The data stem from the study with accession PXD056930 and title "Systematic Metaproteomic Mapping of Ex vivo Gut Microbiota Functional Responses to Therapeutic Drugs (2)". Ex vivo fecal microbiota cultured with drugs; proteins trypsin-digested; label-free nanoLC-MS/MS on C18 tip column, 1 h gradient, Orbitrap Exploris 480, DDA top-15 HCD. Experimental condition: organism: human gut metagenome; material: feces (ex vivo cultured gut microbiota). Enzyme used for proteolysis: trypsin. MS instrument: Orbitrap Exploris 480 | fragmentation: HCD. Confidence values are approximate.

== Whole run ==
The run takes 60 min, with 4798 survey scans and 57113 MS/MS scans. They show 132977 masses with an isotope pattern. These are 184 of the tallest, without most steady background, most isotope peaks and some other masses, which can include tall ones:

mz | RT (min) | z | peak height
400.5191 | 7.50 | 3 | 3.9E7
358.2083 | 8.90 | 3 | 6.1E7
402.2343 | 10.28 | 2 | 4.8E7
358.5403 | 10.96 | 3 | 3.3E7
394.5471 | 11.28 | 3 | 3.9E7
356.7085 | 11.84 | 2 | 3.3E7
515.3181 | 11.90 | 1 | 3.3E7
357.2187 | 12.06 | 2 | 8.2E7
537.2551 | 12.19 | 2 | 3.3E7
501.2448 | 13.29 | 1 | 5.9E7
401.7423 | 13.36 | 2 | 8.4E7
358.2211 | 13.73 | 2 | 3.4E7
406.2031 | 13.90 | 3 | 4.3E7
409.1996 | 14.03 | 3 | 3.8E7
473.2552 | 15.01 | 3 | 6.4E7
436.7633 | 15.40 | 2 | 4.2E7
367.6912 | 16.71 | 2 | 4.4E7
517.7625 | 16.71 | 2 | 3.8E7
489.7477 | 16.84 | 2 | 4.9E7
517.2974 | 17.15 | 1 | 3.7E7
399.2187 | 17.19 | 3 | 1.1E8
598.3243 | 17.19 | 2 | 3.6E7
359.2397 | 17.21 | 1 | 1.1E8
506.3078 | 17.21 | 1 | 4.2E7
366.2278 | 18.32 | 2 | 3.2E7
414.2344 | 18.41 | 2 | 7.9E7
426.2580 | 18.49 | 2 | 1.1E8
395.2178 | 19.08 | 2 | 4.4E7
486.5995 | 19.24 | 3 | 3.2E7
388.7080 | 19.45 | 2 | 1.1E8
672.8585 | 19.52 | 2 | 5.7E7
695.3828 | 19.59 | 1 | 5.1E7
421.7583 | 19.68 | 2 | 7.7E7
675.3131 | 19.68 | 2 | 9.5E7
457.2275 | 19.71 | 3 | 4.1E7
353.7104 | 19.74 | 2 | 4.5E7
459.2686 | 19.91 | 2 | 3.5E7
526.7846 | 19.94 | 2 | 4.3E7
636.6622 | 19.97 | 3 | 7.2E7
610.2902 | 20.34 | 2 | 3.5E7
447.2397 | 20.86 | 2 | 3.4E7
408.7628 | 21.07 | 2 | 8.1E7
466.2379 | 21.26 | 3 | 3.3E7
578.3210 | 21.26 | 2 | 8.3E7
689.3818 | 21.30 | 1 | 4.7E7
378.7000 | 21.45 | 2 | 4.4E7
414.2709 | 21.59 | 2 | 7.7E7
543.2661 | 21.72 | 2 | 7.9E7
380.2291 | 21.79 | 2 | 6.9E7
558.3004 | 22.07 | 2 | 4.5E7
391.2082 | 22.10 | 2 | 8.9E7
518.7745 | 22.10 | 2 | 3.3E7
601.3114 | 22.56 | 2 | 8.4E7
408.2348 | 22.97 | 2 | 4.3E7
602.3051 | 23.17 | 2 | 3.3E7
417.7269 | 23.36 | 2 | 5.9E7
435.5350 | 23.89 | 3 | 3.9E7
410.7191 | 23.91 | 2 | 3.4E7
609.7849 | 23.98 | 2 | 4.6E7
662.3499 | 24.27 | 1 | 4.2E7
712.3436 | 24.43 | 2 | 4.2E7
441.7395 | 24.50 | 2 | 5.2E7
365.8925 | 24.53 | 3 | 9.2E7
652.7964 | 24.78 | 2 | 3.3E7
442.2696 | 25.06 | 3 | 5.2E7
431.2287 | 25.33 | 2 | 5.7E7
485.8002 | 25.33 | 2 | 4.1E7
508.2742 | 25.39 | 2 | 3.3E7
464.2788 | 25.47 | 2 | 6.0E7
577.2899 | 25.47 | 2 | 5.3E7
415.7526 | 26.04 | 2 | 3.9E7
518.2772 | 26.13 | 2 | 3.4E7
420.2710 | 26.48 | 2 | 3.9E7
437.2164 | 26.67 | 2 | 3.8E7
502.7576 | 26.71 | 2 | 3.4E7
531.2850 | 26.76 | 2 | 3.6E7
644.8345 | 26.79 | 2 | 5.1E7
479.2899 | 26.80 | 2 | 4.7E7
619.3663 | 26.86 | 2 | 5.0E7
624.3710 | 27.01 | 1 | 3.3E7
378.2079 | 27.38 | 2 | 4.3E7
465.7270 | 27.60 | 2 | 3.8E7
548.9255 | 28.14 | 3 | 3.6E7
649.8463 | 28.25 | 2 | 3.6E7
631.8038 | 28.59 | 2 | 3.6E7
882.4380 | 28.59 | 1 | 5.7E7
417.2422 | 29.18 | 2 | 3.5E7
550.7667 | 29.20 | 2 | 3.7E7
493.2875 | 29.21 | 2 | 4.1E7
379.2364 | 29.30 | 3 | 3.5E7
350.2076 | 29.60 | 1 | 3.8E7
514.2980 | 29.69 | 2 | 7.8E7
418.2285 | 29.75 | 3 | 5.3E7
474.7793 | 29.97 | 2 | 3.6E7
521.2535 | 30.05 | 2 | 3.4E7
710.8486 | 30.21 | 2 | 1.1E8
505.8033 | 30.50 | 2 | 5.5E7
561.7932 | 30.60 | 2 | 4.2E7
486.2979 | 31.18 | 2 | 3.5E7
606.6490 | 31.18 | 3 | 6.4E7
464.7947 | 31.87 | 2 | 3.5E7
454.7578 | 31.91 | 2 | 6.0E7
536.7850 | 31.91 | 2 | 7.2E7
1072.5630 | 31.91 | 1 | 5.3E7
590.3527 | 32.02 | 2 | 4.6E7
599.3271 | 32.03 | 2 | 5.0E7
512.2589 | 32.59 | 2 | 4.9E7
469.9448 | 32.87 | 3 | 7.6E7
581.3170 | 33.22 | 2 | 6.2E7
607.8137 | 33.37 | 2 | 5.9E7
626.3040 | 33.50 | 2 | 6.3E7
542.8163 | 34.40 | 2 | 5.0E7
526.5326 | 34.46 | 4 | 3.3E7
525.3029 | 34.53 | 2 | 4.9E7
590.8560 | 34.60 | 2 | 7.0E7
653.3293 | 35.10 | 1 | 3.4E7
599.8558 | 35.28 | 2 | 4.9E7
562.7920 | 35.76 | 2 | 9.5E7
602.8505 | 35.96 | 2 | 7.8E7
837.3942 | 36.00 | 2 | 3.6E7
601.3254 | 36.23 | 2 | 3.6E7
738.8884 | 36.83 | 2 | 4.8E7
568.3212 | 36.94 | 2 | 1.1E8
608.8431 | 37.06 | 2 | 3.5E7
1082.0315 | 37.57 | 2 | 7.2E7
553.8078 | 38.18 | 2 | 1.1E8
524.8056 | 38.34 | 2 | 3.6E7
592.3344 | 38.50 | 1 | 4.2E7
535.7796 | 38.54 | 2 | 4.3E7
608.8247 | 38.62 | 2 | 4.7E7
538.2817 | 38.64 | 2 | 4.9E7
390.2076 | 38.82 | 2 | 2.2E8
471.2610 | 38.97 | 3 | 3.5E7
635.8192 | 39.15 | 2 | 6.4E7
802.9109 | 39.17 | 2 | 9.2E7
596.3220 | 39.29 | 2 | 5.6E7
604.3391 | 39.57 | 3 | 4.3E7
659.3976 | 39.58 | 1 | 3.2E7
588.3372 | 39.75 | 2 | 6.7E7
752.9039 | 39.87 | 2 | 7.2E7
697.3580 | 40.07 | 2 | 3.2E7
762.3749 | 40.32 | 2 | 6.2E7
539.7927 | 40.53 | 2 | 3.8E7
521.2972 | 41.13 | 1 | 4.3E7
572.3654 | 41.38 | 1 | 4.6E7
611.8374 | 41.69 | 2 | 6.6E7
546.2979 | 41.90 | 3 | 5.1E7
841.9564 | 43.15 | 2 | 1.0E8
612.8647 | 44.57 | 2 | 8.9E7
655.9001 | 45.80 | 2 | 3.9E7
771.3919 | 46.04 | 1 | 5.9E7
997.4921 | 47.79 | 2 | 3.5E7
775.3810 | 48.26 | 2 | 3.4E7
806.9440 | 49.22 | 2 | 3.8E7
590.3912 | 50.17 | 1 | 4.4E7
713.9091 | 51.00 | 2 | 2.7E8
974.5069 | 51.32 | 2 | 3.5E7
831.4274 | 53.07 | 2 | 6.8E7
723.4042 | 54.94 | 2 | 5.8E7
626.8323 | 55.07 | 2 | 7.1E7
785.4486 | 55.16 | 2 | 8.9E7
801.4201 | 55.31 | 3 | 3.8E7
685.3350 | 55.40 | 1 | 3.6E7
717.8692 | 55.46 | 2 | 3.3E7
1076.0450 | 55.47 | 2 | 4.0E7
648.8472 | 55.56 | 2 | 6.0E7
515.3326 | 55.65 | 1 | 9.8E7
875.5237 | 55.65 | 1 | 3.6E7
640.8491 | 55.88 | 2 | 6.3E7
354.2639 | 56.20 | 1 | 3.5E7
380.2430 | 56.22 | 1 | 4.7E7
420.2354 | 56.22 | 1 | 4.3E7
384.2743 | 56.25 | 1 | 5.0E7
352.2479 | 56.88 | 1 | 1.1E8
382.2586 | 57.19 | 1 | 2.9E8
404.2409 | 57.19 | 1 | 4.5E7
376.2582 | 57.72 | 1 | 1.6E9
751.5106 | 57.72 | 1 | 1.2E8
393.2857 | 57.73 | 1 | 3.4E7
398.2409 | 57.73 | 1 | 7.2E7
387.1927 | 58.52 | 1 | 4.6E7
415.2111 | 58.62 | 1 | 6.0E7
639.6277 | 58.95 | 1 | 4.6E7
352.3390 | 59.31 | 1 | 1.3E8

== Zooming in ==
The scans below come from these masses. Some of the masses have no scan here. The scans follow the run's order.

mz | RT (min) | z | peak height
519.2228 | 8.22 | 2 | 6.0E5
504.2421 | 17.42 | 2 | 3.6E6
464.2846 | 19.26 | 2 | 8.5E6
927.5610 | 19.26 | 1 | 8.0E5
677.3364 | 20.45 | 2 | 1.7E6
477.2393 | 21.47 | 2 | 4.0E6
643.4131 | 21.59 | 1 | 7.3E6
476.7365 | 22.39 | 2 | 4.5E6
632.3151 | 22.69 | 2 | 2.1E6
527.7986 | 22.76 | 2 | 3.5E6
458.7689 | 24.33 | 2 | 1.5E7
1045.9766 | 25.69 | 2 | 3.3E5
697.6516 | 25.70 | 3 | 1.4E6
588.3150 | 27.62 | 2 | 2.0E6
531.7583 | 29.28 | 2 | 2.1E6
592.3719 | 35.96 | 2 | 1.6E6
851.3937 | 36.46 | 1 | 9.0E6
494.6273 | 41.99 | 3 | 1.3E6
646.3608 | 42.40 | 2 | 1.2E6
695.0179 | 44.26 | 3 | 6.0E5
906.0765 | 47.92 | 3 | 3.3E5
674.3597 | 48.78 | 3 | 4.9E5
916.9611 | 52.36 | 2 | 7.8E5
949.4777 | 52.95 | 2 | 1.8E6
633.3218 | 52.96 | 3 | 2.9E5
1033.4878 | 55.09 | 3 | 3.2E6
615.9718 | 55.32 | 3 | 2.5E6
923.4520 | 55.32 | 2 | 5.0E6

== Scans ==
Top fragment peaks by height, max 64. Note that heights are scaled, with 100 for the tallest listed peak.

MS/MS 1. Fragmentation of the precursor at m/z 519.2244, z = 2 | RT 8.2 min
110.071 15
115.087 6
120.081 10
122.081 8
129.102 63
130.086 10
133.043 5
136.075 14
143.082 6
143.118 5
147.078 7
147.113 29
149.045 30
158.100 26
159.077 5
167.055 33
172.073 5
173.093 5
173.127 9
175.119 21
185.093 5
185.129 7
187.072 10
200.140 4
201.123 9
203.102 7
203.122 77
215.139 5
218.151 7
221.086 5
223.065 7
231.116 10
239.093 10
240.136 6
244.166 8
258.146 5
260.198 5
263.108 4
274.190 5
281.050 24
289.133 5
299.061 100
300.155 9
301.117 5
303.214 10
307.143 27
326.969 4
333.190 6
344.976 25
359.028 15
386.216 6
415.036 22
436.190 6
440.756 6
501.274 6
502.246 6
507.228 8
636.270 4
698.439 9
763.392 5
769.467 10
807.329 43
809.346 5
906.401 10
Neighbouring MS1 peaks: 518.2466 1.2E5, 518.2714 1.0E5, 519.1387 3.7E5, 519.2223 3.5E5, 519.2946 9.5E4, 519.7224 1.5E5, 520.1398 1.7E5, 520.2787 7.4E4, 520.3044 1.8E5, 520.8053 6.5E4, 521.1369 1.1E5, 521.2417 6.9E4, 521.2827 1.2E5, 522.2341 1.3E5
Peptide: MVGNEAEC[Carbamidomethyl]K, probability 99%
Identified fragments:
147.113  y1
307.143  y2
436.190  y3
507.228  y4
636.270  y5
807.329  y7
906.401  y8
231.116  b2
129.102  y1-H2O
130.086  y1-NH3
289.133  y2-H2O
203.122  a2
301.117  GNE internal
133.043  C(cam) immonium

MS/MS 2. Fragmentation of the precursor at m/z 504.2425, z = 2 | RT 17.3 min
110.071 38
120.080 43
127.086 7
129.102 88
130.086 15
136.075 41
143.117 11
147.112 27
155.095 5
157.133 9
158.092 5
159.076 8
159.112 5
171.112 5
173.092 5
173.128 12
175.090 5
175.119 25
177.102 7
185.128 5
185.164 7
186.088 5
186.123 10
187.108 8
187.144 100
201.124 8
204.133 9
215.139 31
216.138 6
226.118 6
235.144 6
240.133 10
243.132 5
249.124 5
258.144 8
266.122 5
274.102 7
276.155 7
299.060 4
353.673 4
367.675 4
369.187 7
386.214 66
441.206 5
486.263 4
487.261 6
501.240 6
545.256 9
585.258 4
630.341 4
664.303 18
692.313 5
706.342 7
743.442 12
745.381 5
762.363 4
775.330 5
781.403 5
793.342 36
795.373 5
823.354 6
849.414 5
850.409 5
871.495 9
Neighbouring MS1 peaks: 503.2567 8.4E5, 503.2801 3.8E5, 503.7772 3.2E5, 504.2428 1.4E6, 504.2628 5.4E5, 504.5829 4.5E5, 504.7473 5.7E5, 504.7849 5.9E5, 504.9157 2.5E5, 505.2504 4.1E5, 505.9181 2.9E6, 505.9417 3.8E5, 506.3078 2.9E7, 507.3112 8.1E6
Peptide: TIEYDPNR, probability 45%; else TLEYDPNR, probability 45%
I/L variants: identical fragment masses.
Identified fragments for the leading candidate:
175.119  y1
386.214  y3
501.240  y4
664.303  y5
793.342  y6
215.139  b2
158.092  y1-NH3
369.187  y3-NH3
775.330  y6-H2O
187.144  a2
136.075  Y immonium

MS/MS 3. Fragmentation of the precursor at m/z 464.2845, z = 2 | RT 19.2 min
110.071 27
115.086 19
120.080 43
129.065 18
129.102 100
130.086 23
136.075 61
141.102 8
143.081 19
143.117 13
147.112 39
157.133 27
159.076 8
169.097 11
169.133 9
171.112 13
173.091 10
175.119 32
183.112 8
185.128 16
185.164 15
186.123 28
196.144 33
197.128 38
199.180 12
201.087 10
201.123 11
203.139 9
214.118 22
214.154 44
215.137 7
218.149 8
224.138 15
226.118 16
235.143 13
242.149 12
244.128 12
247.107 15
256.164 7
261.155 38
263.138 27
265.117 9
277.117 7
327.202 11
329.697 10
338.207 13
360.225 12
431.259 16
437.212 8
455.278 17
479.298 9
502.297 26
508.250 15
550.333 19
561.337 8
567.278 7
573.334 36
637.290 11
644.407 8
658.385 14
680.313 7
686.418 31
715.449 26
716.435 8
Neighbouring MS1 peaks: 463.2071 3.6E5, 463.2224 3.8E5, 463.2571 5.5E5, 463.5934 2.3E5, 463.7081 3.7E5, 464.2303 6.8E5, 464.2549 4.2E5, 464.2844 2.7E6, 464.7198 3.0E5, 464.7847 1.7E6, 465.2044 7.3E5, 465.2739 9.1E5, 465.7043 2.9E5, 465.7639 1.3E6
Peptide: QILAAAVNK, probability 99%
Identified fragments:
147.112  y1
261.155  y2
360.225  y3
431.259  y4
502.297  y5
573.334  y6
686.418  y7
242.149  b2
129.102  y1-H2O
130.086  y1-NH3
244.128  y2-NH3
224.138  b2-H2O
338.207  b3-NH3
479.298  b5-H2O
550.333  b6-H2O
214.154  a2
455.278  prec-H2O++
214.118  AAA internal
256.164  LAA internal
327.202  LAAA internal

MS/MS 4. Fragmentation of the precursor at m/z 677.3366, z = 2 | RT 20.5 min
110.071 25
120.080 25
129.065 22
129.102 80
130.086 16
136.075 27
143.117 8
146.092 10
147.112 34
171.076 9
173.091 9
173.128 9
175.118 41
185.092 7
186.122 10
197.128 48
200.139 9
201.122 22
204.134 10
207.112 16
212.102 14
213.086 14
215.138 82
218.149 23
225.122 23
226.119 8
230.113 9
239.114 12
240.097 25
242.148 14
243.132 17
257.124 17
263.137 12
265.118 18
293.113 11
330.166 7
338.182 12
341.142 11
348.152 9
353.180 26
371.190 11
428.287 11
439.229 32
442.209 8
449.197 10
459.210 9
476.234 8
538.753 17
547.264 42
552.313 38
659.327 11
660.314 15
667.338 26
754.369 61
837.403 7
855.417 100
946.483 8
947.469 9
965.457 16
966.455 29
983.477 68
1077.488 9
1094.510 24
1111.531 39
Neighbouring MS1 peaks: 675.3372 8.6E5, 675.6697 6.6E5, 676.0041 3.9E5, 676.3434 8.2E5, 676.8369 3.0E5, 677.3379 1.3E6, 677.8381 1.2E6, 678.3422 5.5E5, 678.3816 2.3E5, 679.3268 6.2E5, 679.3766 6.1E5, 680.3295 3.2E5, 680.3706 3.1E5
Peptide: EIQQTSDITYR, probability 99%
Identified fragments:
175.118  y1
338.182  y2
439.229  y3
552.313  y4
667.338  y5
754.369  y6
855.417  y7
983.477  y8
1111.531  y9
243.132  b2
371.190  b3
837.403  y7-H2O
965.457  y8-H2O
966.455  y8-NH3
1094.510  y9-NH3
547.264  y9-H2O++
225.122  b2-H2O
353.180  b3-H2O
215.138  a2
212.102  QT-H2O internal
230.113  QT internal
242.148  IQ internal
257.124  QQ internal
265.118  TY internal
330.166  DIT internal
136.075  Y immonium

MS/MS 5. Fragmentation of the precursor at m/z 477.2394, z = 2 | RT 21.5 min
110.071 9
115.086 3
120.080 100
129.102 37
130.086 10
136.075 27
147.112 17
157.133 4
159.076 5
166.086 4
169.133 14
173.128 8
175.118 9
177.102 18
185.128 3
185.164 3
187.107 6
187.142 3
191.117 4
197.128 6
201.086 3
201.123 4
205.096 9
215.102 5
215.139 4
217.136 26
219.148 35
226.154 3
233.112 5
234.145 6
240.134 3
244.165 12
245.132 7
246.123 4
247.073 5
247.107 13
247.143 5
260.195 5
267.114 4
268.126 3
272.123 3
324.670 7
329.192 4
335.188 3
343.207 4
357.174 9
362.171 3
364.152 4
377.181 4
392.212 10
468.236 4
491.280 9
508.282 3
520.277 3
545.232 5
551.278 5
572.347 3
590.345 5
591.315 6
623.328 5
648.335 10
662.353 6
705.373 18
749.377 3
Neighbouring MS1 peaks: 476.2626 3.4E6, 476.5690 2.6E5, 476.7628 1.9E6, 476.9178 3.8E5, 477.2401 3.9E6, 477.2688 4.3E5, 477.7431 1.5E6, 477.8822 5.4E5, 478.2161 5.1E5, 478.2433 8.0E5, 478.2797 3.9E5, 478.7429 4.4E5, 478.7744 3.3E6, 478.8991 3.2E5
Peptide: GFTPSGYPK, probability 98%
Identified fragments:
147.112  y1
244.165  y2
551.278  y5
648.335  y6
324.670  y6++
749.377  y7
205.096  b2
129.102  y1-H2O
130.086  y1-NH3
226.154  y2-H2O
177.102  a2
468.236  prec-H2O++
120.080  F immonium
136.075  Y immonium

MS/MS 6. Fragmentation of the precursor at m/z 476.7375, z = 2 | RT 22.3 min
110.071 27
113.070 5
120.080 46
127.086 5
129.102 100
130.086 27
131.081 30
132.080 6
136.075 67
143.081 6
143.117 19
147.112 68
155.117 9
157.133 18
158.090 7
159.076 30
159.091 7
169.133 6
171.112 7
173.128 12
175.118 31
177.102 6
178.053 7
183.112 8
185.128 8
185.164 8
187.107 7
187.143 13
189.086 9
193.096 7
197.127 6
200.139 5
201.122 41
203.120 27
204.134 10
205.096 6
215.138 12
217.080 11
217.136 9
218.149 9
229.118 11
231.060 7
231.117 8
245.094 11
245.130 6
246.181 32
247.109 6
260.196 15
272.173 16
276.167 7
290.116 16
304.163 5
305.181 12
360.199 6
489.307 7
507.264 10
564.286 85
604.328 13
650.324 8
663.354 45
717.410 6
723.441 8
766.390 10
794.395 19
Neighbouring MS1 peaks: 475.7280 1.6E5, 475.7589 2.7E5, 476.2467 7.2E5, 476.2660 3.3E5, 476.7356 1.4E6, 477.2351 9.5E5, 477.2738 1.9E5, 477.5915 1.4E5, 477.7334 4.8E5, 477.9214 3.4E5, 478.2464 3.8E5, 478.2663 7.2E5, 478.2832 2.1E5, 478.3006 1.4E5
Peptide: SAMVGFANR, probability 99%
Identified fragments:
175.118  y1
360.199  y3
507.264  y4
564.286  y5
663.354  y6
794.395  y7
159.076  b2
290.116  b3
158.090  y1-NH3
131.081  a2
304.163  VGF internal
120.080  F immonium

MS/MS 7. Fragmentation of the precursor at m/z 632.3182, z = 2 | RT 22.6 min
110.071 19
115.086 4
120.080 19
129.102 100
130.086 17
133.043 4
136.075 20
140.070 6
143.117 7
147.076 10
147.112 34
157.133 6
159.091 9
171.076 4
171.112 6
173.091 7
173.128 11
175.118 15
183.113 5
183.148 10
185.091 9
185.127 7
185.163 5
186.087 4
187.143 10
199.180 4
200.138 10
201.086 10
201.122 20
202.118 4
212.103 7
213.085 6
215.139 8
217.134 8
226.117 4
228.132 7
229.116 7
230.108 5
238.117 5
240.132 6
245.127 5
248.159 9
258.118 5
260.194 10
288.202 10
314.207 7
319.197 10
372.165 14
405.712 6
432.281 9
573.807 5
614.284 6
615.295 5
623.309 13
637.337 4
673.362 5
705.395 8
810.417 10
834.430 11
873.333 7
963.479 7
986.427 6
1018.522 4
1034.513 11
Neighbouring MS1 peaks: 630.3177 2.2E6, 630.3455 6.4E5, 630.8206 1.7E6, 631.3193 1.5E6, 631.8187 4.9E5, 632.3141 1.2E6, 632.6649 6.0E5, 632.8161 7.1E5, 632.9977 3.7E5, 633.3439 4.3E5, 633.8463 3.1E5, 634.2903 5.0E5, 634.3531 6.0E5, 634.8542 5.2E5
Peptide: QTAEEC[Carbamidomethyl]TALLK, probability 99%
Identified fragments:
147.112  y1
260.194  y2
705.395  y6
834.430  y7
963.479  y8
1034.513  y9
230.108  b2
129.102  y1-H2O
130.086  y1-NH3
212.103  b2-H2O
213.085  b2-NH3
873.333  b8-H2O
986.427  b9-H2O
202.118  a2
623.309  prec-H2O++
133.043  C(cam) immonium

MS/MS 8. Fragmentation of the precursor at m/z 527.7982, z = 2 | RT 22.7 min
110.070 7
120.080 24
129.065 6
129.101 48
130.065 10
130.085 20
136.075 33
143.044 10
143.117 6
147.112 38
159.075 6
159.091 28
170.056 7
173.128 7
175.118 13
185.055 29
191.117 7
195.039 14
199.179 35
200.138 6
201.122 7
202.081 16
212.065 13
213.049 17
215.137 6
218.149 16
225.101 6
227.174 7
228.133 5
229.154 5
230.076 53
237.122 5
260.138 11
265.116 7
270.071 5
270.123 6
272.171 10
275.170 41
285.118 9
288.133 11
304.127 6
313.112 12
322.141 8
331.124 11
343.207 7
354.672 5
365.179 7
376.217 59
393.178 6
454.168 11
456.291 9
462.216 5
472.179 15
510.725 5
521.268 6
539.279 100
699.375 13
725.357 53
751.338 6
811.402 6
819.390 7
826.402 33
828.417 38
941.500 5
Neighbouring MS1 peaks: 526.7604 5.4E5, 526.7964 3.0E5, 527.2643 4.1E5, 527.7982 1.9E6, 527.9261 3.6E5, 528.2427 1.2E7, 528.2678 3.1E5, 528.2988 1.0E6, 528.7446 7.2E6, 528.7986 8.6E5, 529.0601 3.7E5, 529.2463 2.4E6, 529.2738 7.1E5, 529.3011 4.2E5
Peptide: LIENEIAPR, probability 90%
Identified fragments:
175.118  y1
272.171  y2
343.207  y3
456.291  y4
699.375  y6
828.417  y7
941.500  y8
227.174  b2
199.179  a2

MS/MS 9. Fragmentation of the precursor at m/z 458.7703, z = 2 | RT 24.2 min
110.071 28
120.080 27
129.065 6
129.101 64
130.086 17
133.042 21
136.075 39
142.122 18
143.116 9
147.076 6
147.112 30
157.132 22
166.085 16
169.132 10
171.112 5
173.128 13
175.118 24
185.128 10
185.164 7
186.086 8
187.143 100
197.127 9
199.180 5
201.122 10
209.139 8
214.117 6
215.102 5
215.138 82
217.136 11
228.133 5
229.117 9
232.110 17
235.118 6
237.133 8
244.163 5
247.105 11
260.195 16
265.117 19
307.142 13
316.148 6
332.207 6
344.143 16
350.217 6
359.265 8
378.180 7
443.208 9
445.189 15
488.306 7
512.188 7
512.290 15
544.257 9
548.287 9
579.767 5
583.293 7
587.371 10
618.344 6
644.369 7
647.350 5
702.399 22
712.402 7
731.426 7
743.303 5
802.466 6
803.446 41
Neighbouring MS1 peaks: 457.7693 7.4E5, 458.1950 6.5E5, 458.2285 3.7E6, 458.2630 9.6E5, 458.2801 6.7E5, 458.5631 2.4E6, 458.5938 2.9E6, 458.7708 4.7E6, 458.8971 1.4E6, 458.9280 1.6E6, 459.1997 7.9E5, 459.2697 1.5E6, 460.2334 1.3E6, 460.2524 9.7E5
Peptide: ITDVEVLK, probability 99%
Identified fragments:
147.112  y1
260.195  y2
359.265  y3
488.306  y4
587.371  y5
702.399  y6
803.446  y7
215.138  b2
129.101  y1-H2O
130.086  y1-NH3
197.127  b2-H2O
187.143  a2
316.148  TDV internal
344.143  DVE internal
443.208  DVEV internal
445.189  TDVE internal

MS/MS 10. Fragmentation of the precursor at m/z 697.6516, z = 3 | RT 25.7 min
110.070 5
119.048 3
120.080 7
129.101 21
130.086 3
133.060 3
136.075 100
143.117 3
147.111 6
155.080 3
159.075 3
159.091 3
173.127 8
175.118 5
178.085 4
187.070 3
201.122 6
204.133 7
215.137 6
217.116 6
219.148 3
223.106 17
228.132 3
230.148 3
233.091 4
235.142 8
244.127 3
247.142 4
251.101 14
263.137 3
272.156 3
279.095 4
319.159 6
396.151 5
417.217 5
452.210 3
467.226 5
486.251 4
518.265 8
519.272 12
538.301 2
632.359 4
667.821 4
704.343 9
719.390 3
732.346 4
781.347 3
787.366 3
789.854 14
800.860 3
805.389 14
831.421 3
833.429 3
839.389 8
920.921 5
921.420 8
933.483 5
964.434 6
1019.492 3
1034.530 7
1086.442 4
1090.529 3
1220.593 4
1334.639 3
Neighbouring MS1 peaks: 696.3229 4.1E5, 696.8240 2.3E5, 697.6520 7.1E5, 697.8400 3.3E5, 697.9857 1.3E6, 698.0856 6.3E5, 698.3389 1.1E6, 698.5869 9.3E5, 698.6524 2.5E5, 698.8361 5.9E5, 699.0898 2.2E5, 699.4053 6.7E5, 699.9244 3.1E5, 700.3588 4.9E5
Peptide: YSYVDENGETKTWTGQGR, probability 99%
Identified fragments:
175.118  y1
417.217  y4
518.265  y5
704.343  y6
805.389  y7
933.483  y8
1034.530  y9
1220.593  y11
1334.639  y12
667.821  y12++
732.346  y13++
789.854  y14++
839.389  y15++
920.921  y16++
964.434  y17++
251.101  b2
781.347  y14-NH3++
233.091  b2-H2O
396.151  b3-H2O
223.106  a2
159.075  TG internal
187.070  GE internal
230.148  TK internal
235.142  YV-CO internal
263.137  YV internal
136.075  Y immonium
159.091  W immonium
921.420  y16++ 13C

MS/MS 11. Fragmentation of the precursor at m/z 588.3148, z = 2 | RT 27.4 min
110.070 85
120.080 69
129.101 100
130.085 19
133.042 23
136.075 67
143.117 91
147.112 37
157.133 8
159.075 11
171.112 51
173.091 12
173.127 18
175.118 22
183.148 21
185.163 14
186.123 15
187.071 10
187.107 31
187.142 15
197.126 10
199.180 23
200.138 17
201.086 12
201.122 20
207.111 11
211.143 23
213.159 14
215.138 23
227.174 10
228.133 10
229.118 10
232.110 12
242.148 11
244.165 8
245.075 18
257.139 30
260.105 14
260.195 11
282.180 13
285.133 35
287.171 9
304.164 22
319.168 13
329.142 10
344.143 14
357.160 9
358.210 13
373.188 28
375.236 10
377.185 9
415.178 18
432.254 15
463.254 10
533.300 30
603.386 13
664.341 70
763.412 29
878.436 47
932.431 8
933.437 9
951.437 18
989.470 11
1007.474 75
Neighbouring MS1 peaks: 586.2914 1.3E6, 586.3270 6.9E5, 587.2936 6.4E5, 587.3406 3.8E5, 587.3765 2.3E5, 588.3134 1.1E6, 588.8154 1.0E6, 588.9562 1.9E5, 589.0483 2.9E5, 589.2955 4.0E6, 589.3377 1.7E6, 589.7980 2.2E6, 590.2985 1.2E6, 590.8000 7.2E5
Peptide: HFAATGKPLFS, probability 20%; else GIMMPLTREK, probability 10%; else something unlisted, probability 70%
More than one peptide fits the precursor and some of the fragments.
Identified fragments for the leading candidate:
463.254  y4
285.133  b2
287.171  y5-H2O++
257.139  a2
110.070  H immonium
120.080  F immonium

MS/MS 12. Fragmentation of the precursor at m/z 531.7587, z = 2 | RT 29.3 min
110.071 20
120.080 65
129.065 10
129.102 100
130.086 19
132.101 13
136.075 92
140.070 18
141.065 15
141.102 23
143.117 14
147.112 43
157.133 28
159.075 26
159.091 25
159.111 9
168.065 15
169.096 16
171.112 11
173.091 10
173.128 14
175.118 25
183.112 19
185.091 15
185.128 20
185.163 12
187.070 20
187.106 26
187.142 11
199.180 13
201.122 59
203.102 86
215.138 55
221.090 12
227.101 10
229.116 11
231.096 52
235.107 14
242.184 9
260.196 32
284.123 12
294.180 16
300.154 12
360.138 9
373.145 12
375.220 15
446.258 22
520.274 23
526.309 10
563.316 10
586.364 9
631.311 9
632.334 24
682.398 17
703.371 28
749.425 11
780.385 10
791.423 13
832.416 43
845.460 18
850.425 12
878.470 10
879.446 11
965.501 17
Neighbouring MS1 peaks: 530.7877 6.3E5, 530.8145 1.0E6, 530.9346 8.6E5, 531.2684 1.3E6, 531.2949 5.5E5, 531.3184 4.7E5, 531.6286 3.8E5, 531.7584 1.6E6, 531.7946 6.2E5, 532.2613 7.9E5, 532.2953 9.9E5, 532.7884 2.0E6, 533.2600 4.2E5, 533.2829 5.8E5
Peptide: TEEAWADLK, probability 99%
Identified fragments:
147.112  y1
260.196  y2
375.220  y3
446.258  y4
632.334  y5
703.371  y6
832.416  y7
231.096  b2
360.138  b3
129.102  y1-H2O
130.086  y1-NH3
242.184  y2-H2O
203.102  a2
300.154  ADL internal
373.145  WAD internal
159.091  W immonium

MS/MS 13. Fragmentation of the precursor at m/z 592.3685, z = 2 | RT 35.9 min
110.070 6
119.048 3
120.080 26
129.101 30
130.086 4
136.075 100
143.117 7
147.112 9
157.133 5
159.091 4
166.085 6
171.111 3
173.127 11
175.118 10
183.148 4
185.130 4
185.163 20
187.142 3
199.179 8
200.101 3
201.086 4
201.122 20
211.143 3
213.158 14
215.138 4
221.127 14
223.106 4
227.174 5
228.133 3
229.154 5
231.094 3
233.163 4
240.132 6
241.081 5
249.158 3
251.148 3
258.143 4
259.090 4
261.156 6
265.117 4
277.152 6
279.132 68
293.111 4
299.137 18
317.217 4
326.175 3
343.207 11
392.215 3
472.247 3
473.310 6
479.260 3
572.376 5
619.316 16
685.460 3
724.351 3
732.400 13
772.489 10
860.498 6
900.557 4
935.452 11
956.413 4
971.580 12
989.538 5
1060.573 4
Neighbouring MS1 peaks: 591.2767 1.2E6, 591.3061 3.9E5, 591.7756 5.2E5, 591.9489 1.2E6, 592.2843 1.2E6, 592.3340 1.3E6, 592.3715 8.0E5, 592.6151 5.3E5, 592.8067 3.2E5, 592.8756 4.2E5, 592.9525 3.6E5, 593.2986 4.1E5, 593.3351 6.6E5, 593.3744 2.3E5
Peptide: VLAQSIVGVGLK, probability 90%
Identified fragments:
147.112  y1
317.217  y3
473.310  y5
572.376  y6
685.460  y7
772.489  y8
900.557  y9
971.580  y10
213.158  b2
129.101  y1-H2O
130.086  y1-NH3
185.163  a2

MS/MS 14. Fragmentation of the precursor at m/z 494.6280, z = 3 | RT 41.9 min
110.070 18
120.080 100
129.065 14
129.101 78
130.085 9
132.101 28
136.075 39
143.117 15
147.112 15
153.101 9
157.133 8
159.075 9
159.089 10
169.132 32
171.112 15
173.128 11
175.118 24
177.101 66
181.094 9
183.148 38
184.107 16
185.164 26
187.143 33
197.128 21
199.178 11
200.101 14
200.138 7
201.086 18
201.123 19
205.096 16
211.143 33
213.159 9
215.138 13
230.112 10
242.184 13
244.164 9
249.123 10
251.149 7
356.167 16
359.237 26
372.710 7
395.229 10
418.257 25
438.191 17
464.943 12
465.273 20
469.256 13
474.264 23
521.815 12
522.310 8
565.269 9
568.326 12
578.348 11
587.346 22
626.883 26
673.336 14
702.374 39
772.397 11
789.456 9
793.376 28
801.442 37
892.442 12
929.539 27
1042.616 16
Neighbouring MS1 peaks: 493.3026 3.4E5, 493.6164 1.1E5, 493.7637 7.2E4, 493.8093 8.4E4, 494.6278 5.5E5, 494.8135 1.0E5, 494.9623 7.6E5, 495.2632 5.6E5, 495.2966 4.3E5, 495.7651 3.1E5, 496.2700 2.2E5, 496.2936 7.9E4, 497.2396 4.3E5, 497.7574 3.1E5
Peptide: AGTPLLKVDLDAIR, probability 99%
Identified fragments:
175.118  y1
359.237  y3
474.264  y4
587.346  y5
702.374  y6
801.442  y7
929.539  y8
465.273  y8++
1042.616  y9
521.815  y9++
578.348  y10++
626.883  y11++
418.257  y11+++
129.065  b2
230.112  b3

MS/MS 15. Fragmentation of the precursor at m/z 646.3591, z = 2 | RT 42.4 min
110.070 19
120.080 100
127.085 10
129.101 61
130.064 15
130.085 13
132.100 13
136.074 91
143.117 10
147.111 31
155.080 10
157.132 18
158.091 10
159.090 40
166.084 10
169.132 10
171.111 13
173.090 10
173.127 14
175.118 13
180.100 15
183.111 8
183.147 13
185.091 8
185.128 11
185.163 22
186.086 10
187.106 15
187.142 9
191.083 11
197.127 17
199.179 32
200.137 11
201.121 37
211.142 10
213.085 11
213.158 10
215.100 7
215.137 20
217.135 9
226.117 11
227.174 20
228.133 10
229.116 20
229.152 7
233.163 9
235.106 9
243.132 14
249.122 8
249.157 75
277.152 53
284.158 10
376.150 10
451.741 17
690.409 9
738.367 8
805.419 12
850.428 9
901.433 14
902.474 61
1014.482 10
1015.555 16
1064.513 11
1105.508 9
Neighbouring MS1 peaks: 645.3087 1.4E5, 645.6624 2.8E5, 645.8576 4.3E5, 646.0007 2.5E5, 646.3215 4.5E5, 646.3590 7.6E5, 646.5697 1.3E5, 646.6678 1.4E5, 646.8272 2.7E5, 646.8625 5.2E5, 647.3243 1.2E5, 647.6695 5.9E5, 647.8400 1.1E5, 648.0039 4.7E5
Peptide: YLLPDSIETLK, probability 99%
Identified fragments:
147.111  y1
805.419  y7
902.474  y8
451.741  y8++
1015.555  y9
277.152  b2
129.101  y1-H2O
130.085  y1-NH3
249.157  a2
136.074  Y immonium

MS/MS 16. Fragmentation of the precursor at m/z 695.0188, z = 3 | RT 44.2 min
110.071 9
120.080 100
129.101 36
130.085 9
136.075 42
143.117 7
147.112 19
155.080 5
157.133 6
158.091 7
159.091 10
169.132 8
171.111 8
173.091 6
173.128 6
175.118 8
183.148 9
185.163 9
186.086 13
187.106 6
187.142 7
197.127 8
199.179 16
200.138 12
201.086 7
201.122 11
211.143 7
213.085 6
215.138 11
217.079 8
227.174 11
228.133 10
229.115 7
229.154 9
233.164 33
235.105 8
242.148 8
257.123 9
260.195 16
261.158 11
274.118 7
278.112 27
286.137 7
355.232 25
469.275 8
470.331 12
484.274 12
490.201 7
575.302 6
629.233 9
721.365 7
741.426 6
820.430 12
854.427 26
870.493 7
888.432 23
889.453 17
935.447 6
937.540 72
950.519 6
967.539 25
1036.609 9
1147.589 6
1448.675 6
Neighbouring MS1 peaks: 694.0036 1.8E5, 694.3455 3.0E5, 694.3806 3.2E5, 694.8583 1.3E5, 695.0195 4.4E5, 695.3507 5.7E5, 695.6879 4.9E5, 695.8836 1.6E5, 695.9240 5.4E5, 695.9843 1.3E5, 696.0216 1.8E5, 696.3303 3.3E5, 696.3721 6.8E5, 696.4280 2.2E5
Peptide: FLDPPLHEFVPTDEADIK, probability 90%
Identified fragments:
147.112  y1
260.195  y2
575.302  y5
888.432  y8
854.427  y15++
261.158  b2
820.430  b7
129.101  y1-H2O
130.085  y1-NH3
233.164  a2
629.233  PTDEAD internal
721.365  PPLHEF internal
110.071  H immonium
120.080  F immonium

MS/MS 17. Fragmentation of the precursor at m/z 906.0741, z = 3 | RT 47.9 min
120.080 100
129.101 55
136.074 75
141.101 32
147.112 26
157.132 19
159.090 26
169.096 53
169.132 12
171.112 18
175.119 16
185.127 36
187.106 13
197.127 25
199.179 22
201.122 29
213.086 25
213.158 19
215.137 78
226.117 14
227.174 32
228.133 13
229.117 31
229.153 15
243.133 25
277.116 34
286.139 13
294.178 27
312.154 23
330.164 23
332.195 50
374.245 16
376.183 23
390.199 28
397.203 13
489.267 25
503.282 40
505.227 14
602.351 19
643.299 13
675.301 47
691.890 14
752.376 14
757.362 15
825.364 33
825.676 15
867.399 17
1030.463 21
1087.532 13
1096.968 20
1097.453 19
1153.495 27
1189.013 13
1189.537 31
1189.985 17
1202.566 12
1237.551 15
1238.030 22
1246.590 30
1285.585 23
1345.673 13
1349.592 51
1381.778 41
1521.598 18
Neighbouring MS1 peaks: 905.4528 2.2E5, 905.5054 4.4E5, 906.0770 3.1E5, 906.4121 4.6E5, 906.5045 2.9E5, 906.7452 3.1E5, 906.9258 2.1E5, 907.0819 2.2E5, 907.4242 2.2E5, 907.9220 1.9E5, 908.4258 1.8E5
Peptide: ELPALDDELAKDC[Carbamidomethyl]SEYDTLDEFK, probability 99%
Identified fragments:
147.112  y1
294.178  y2
752.376  y6
867.399  y7
1030.463  y8
1521.598  y12
1096.968  y18++
1153.495  y19++
1189.013  y20++
1237.551  y21++
825.364  y21+++
243.133  b2
129.101  y1-H2O
1285.585  y22-NH3++
215.137  a2
312.154  DTL-H2O internal
330.164  DTL internal
397.203  PALD internal
505.227  LDEF internal
120.080  F immonium
136.074  Y immonium

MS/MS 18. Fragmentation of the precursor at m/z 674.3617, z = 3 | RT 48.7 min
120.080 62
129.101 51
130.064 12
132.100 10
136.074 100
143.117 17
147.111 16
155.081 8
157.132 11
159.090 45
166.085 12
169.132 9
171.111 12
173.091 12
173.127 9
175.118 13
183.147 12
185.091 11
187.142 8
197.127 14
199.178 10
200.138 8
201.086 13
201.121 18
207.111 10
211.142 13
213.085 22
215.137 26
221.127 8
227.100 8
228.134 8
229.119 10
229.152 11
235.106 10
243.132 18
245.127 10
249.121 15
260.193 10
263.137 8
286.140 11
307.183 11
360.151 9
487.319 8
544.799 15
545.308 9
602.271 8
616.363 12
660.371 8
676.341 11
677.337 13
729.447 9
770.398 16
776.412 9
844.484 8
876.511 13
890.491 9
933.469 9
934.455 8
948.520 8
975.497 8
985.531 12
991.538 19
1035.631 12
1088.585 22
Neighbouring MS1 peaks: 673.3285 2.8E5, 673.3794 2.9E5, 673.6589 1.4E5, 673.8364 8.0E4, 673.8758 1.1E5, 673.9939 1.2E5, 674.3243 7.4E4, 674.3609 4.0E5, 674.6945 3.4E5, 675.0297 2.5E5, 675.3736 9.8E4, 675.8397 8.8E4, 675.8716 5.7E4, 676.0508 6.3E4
Peptide: STKNPLEYPDFLEVQLK, probability 99%
Identified fragments:
147.111  y1
260.193  y2
487.319  y4
616.363  y5
729.447  y6
876.511  y7
991.538  y8
1088.585  y9
544.799  y9++
770.398  b7
129.101  y1-H2O
207.111  b4-H2O++
360.151  PDF internal
120.080  F immonium
136.074  Y immonium

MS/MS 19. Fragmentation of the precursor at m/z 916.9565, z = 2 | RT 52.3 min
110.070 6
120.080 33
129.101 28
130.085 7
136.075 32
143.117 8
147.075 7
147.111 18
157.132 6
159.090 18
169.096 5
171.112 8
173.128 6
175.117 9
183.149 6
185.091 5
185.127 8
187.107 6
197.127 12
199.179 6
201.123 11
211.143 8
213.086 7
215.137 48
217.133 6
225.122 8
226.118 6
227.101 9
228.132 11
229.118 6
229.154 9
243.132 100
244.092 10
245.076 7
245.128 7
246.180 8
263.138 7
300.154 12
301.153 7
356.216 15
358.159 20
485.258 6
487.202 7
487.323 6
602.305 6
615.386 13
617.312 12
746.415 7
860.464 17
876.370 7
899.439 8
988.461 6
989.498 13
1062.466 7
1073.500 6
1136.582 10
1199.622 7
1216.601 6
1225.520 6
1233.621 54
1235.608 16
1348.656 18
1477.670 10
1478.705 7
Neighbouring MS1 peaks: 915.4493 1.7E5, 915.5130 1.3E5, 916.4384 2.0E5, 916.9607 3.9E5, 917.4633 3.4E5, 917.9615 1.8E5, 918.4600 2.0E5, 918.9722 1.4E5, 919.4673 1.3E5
Peptide: IELEDPFENMGAQLVK, probability 99%
Identified fragments:
147.111  y1
246.180  y2
487.323  y4
615.386  y6
746.415  y7
860.464  y8
989.498  y9
1136.582  y10
1233.621  y11
617.312  y11++
1348.656  y12
1477.670  y13
243.132  b2
356.216  b3
485.258  b4
129.101  y1-H2O
130.085  y1-NH3
229.154  y2-NH3
1216.601  y11-NH3
225.122  b2-H2O
215.137  a2
185.091  DP-CO internal
213.086  DP internal
217.133  PF-CO internal
244.092  EN internal
245.076  ED internal
245.128  PF internal
358.159  LED internal
487.202  ELED internal
120.080  F immonium

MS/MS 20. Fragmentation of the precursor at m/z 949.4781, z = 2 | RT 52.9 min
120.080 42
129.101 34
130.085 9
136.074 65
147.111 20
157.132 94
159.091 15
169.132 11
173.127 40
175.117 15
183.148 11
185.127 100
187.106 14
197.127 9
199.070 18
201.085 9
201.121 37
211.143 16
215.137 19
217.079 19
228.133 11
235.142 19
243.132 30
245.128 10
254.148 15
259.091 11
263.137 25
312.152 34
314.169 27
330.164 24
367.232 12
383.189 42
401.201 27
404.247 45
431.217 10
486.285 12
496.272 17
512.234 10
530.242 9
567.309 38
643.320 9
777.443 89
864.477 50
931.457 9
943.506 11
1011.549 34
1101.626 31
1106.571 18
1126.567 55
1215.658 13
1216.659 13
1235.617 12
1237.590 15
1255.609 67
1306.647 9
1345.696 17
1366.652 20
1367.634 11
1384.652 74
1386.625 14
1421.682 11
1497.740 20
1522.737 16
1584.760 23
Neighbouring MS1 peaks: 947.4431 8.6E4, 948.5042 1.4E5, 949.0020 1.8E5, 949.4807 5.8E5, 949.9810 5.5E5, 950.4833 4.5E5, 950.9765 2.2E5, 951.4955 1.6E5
Peptide: ALESLEEDFSPLYGSLK, probability 99%
Identified fragments:
147.111  y1
404.247  y4
567.309  y5
777.443  y7
864.477  y8
1011.549  y9
1126.567  y10
1255.609  y11
1384.652  y12
1497.740  y13
1584.760  y14
185.127  b2
314.169  b3
401.201  b4
643.320  b6
129.101  y1-H2O
130.085  y1-NH3
1237.590  y11-H2O
1366.652  y12-H2O
1367.634  y12-NH3
383.189  b4-H2O
496.272  b5-H2O
157.132  a2
173.127  SL-CO internal
183.148  PL-CO internal
199.070  ES-H2O internal
201.121  SL internal
211.143  PL internal
215.137  LE-CO internal
217.079  ES internal
243.132  LE internal
259.091  EE internal
312.152  LES-H2O internal
330.164  LES internal
120.080  F immonium
136.074  Y immonium

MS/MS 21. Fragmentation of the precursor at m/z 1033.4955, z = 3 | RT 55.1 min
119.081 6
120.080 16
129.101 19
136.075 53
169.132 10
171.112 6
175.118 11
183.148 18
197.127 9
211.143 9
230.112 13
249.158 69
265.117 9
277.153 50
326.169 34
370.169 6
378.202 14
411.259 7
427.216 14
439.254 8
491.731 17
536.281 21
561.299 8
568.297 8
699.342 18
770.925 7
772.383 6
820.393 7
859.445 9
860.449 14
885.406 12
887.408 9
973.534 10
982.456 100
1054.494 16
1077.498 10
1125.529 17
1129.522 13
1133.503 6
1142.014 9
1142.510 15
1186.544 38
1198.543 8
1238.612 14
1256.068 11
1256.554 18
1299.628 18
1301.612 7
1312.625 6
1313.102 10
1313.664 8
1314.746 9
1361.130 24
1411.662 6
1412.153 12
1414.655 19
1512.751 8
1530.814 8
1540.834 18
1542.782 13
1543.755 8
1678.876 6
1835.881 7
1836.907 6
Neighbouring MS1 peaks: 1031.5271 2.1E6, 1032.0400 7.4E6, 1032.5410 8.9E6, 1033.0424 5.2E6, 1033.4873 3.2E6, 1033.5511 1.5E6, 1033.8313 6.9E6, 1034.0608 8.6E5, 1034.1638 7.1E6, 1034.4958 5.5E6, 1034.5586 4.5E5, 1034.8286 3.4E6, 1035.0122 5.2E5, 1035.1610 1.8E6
Peptide: LYTPLDIEGFDYEKDLGFPGEYPYTR, probability 99%
Identified fragments:
175.118  y1
536.281  y4
699.342  y5
885.406  y7
982.456  y8
491.731  y8++
1129.522  y9
1186.544  y10
1299.628  y11
1414.655  y12
1077.498  y18++
1142.014  y19++
1198.543  y20++
1256.068  y21++
1361.130  y23++
1411.662  y24++
277.153  b2
378.202  b3
1412.153  b24++
1133.503  y19-NH3++
249.158  a2
171.112  LG internal
183.148  PL-CO internal
211.143  PL internal
265.117  YT internal
326.169  PLD internal
427.216  TPLD internal
439.254  PLDI internal
568.297  PLDIE internal
120.080  F immonium
136.075  Y immonium
1142.510  y19++ 13C

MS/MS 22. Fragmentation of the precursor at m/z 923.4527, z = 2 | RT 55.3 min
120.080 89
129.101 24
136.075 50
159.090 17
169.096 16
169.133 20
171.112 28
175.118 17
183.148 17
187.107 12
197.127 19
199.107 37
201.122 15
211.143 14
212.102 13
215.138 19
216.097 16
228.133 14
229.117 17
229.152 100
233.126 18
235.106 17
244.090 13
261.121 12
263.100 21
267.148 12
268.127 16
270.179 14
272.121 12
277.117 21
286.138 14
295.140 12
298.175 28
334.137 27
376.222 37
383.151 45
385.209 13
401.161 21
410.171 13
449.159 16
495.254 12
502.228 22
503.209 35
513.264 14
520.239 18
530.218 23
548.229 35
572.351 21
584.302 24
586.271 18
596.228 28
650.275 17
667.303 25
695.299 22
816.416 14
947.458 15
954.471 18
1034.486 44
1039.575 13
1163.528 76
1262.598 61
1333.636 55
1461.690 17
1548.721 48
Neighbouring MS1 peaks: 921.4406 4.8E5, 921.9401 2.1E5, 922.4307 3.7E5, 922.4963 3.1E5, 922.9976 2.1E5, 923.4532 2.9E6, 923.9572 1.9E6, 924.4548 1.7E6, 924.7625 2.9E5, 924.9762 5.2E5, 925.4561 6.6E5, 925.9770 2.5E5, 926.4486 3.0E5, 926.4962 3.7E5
Peptide: TPVSQAVESMEDAIAAAR, probability 99%
Identified fragments:
175.118  y1
572.351  y6
816.416  y8
947.458  y9
1034.486  y10
1163.528  y11
1262.598  y12
1333.636  y13
1461.690  y14
1548.721  y15
199.107  b2
298.175  b3
385.209  b4
513.264  b5
584.302  b6
495.254  b5-H2O
171.112  a2
270.179  a3

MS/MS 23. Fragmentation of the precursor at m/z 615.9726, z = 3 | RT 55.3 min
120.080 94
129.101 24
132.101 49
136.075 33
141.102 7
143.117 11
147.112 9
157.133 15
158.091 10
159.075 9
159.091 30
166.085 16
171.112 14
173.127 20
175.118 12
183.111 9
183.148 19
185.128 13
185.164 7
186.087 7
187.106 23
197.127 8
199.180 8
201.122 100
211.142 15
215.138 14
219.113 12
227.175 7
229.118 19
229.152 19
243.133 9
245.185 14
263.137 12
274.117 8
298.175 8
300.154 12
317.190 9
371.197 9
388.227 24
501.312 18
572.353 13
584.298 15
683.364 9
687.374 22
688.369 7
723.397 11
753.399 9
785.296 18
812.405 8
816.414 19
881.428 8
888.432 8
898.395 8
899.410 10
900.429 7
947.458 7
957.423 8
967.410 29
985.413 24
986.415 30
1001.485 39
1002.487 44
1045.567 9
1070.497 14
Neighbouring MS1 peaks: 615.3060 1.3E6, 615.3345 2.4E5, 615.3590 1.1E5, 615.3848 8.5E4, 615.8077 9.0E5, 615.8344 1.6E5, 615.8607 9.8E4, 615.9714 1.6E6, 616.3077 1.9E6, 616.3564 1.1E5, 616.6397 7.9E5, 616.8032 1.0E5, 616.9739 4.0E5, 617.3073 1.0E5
Same neutral mass as scan 22, at another charge and at about the same time. Recurring here: scan 22's b3, b6, y1, y6, y8 and y9.
Peptide: TPVSQAVESMEDAIAAAR, probability 98%
Identified fragments:
175.118  y1
317.190  y3
388.227  y4
501.312  y5
572.353  y6
687.374  y7
816.414  y8
947.458  y9
298.175  b3
584.298  b6
683.364  b7
812.405  b8
158.091  y1-NH3
371.197  y4-NH3
881.428  b9-H2O
171.112  a2

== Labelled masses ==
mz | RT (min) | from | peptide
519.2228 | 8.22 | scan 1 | MVGNEAEC[Carbamidomethyl]K
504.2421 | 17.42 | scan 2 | TIEYDPNR (I or L uncertain)
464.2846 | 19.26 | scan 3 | QILAAAVNK
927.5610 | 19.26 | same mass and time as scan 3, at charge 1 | QILAAAVNK
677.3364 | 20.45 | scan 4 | EIQQTSDITYR
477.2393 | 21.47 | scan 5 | GFTPSGYPK
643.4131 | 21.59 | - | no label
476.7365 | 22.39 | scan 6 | SAMVGFANR
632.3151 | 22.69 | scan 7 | QTAEEC[Carbamidomethyl]TALLK
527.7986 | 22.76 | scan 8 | LIENEIAPR
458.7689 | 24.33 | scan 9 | ITDVEVLK
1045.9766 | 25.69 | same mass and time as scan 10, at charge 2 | YSYVDENGETKTWTGQGR
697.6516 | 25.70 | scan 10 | YSYVDENGETKTWTGQGR
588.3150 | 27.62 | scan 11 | HFAATGKPLFS (only a guess)
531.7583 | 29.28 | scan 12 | TEEAWADLK
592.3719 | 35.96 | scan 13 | VLAQSIVGVGLK
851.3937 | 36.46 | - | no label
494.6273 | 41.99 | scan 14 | AGTPLLKVDLDAIR
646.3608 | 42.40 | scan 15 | YLLPDSIETLK
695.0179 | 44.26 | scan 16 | FLDPPLHEFVPTDEADIK
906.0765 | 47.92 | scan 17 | ELPALDDELAKDC[Carbamidomethyl]SEYDTLDEFK
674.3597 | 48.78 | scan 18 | STKNPLEYPDFLEVQLK
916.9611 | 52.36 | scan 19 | IELEDPFENMGAQLVK
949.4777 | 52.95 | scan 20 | ALESLEEDFSPLYGSLK
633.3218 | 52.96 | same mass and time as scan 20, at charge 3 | ALESLEEDFSPLYGSLK
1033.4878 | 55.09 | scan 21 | LYTPLDIEGFDYEKDLGFPGEYPYTR
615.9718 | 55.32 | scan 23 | TPVSQAVESMEDAIAAAR
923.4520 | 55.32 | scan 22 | TPVSQAVESMEDAIAAAR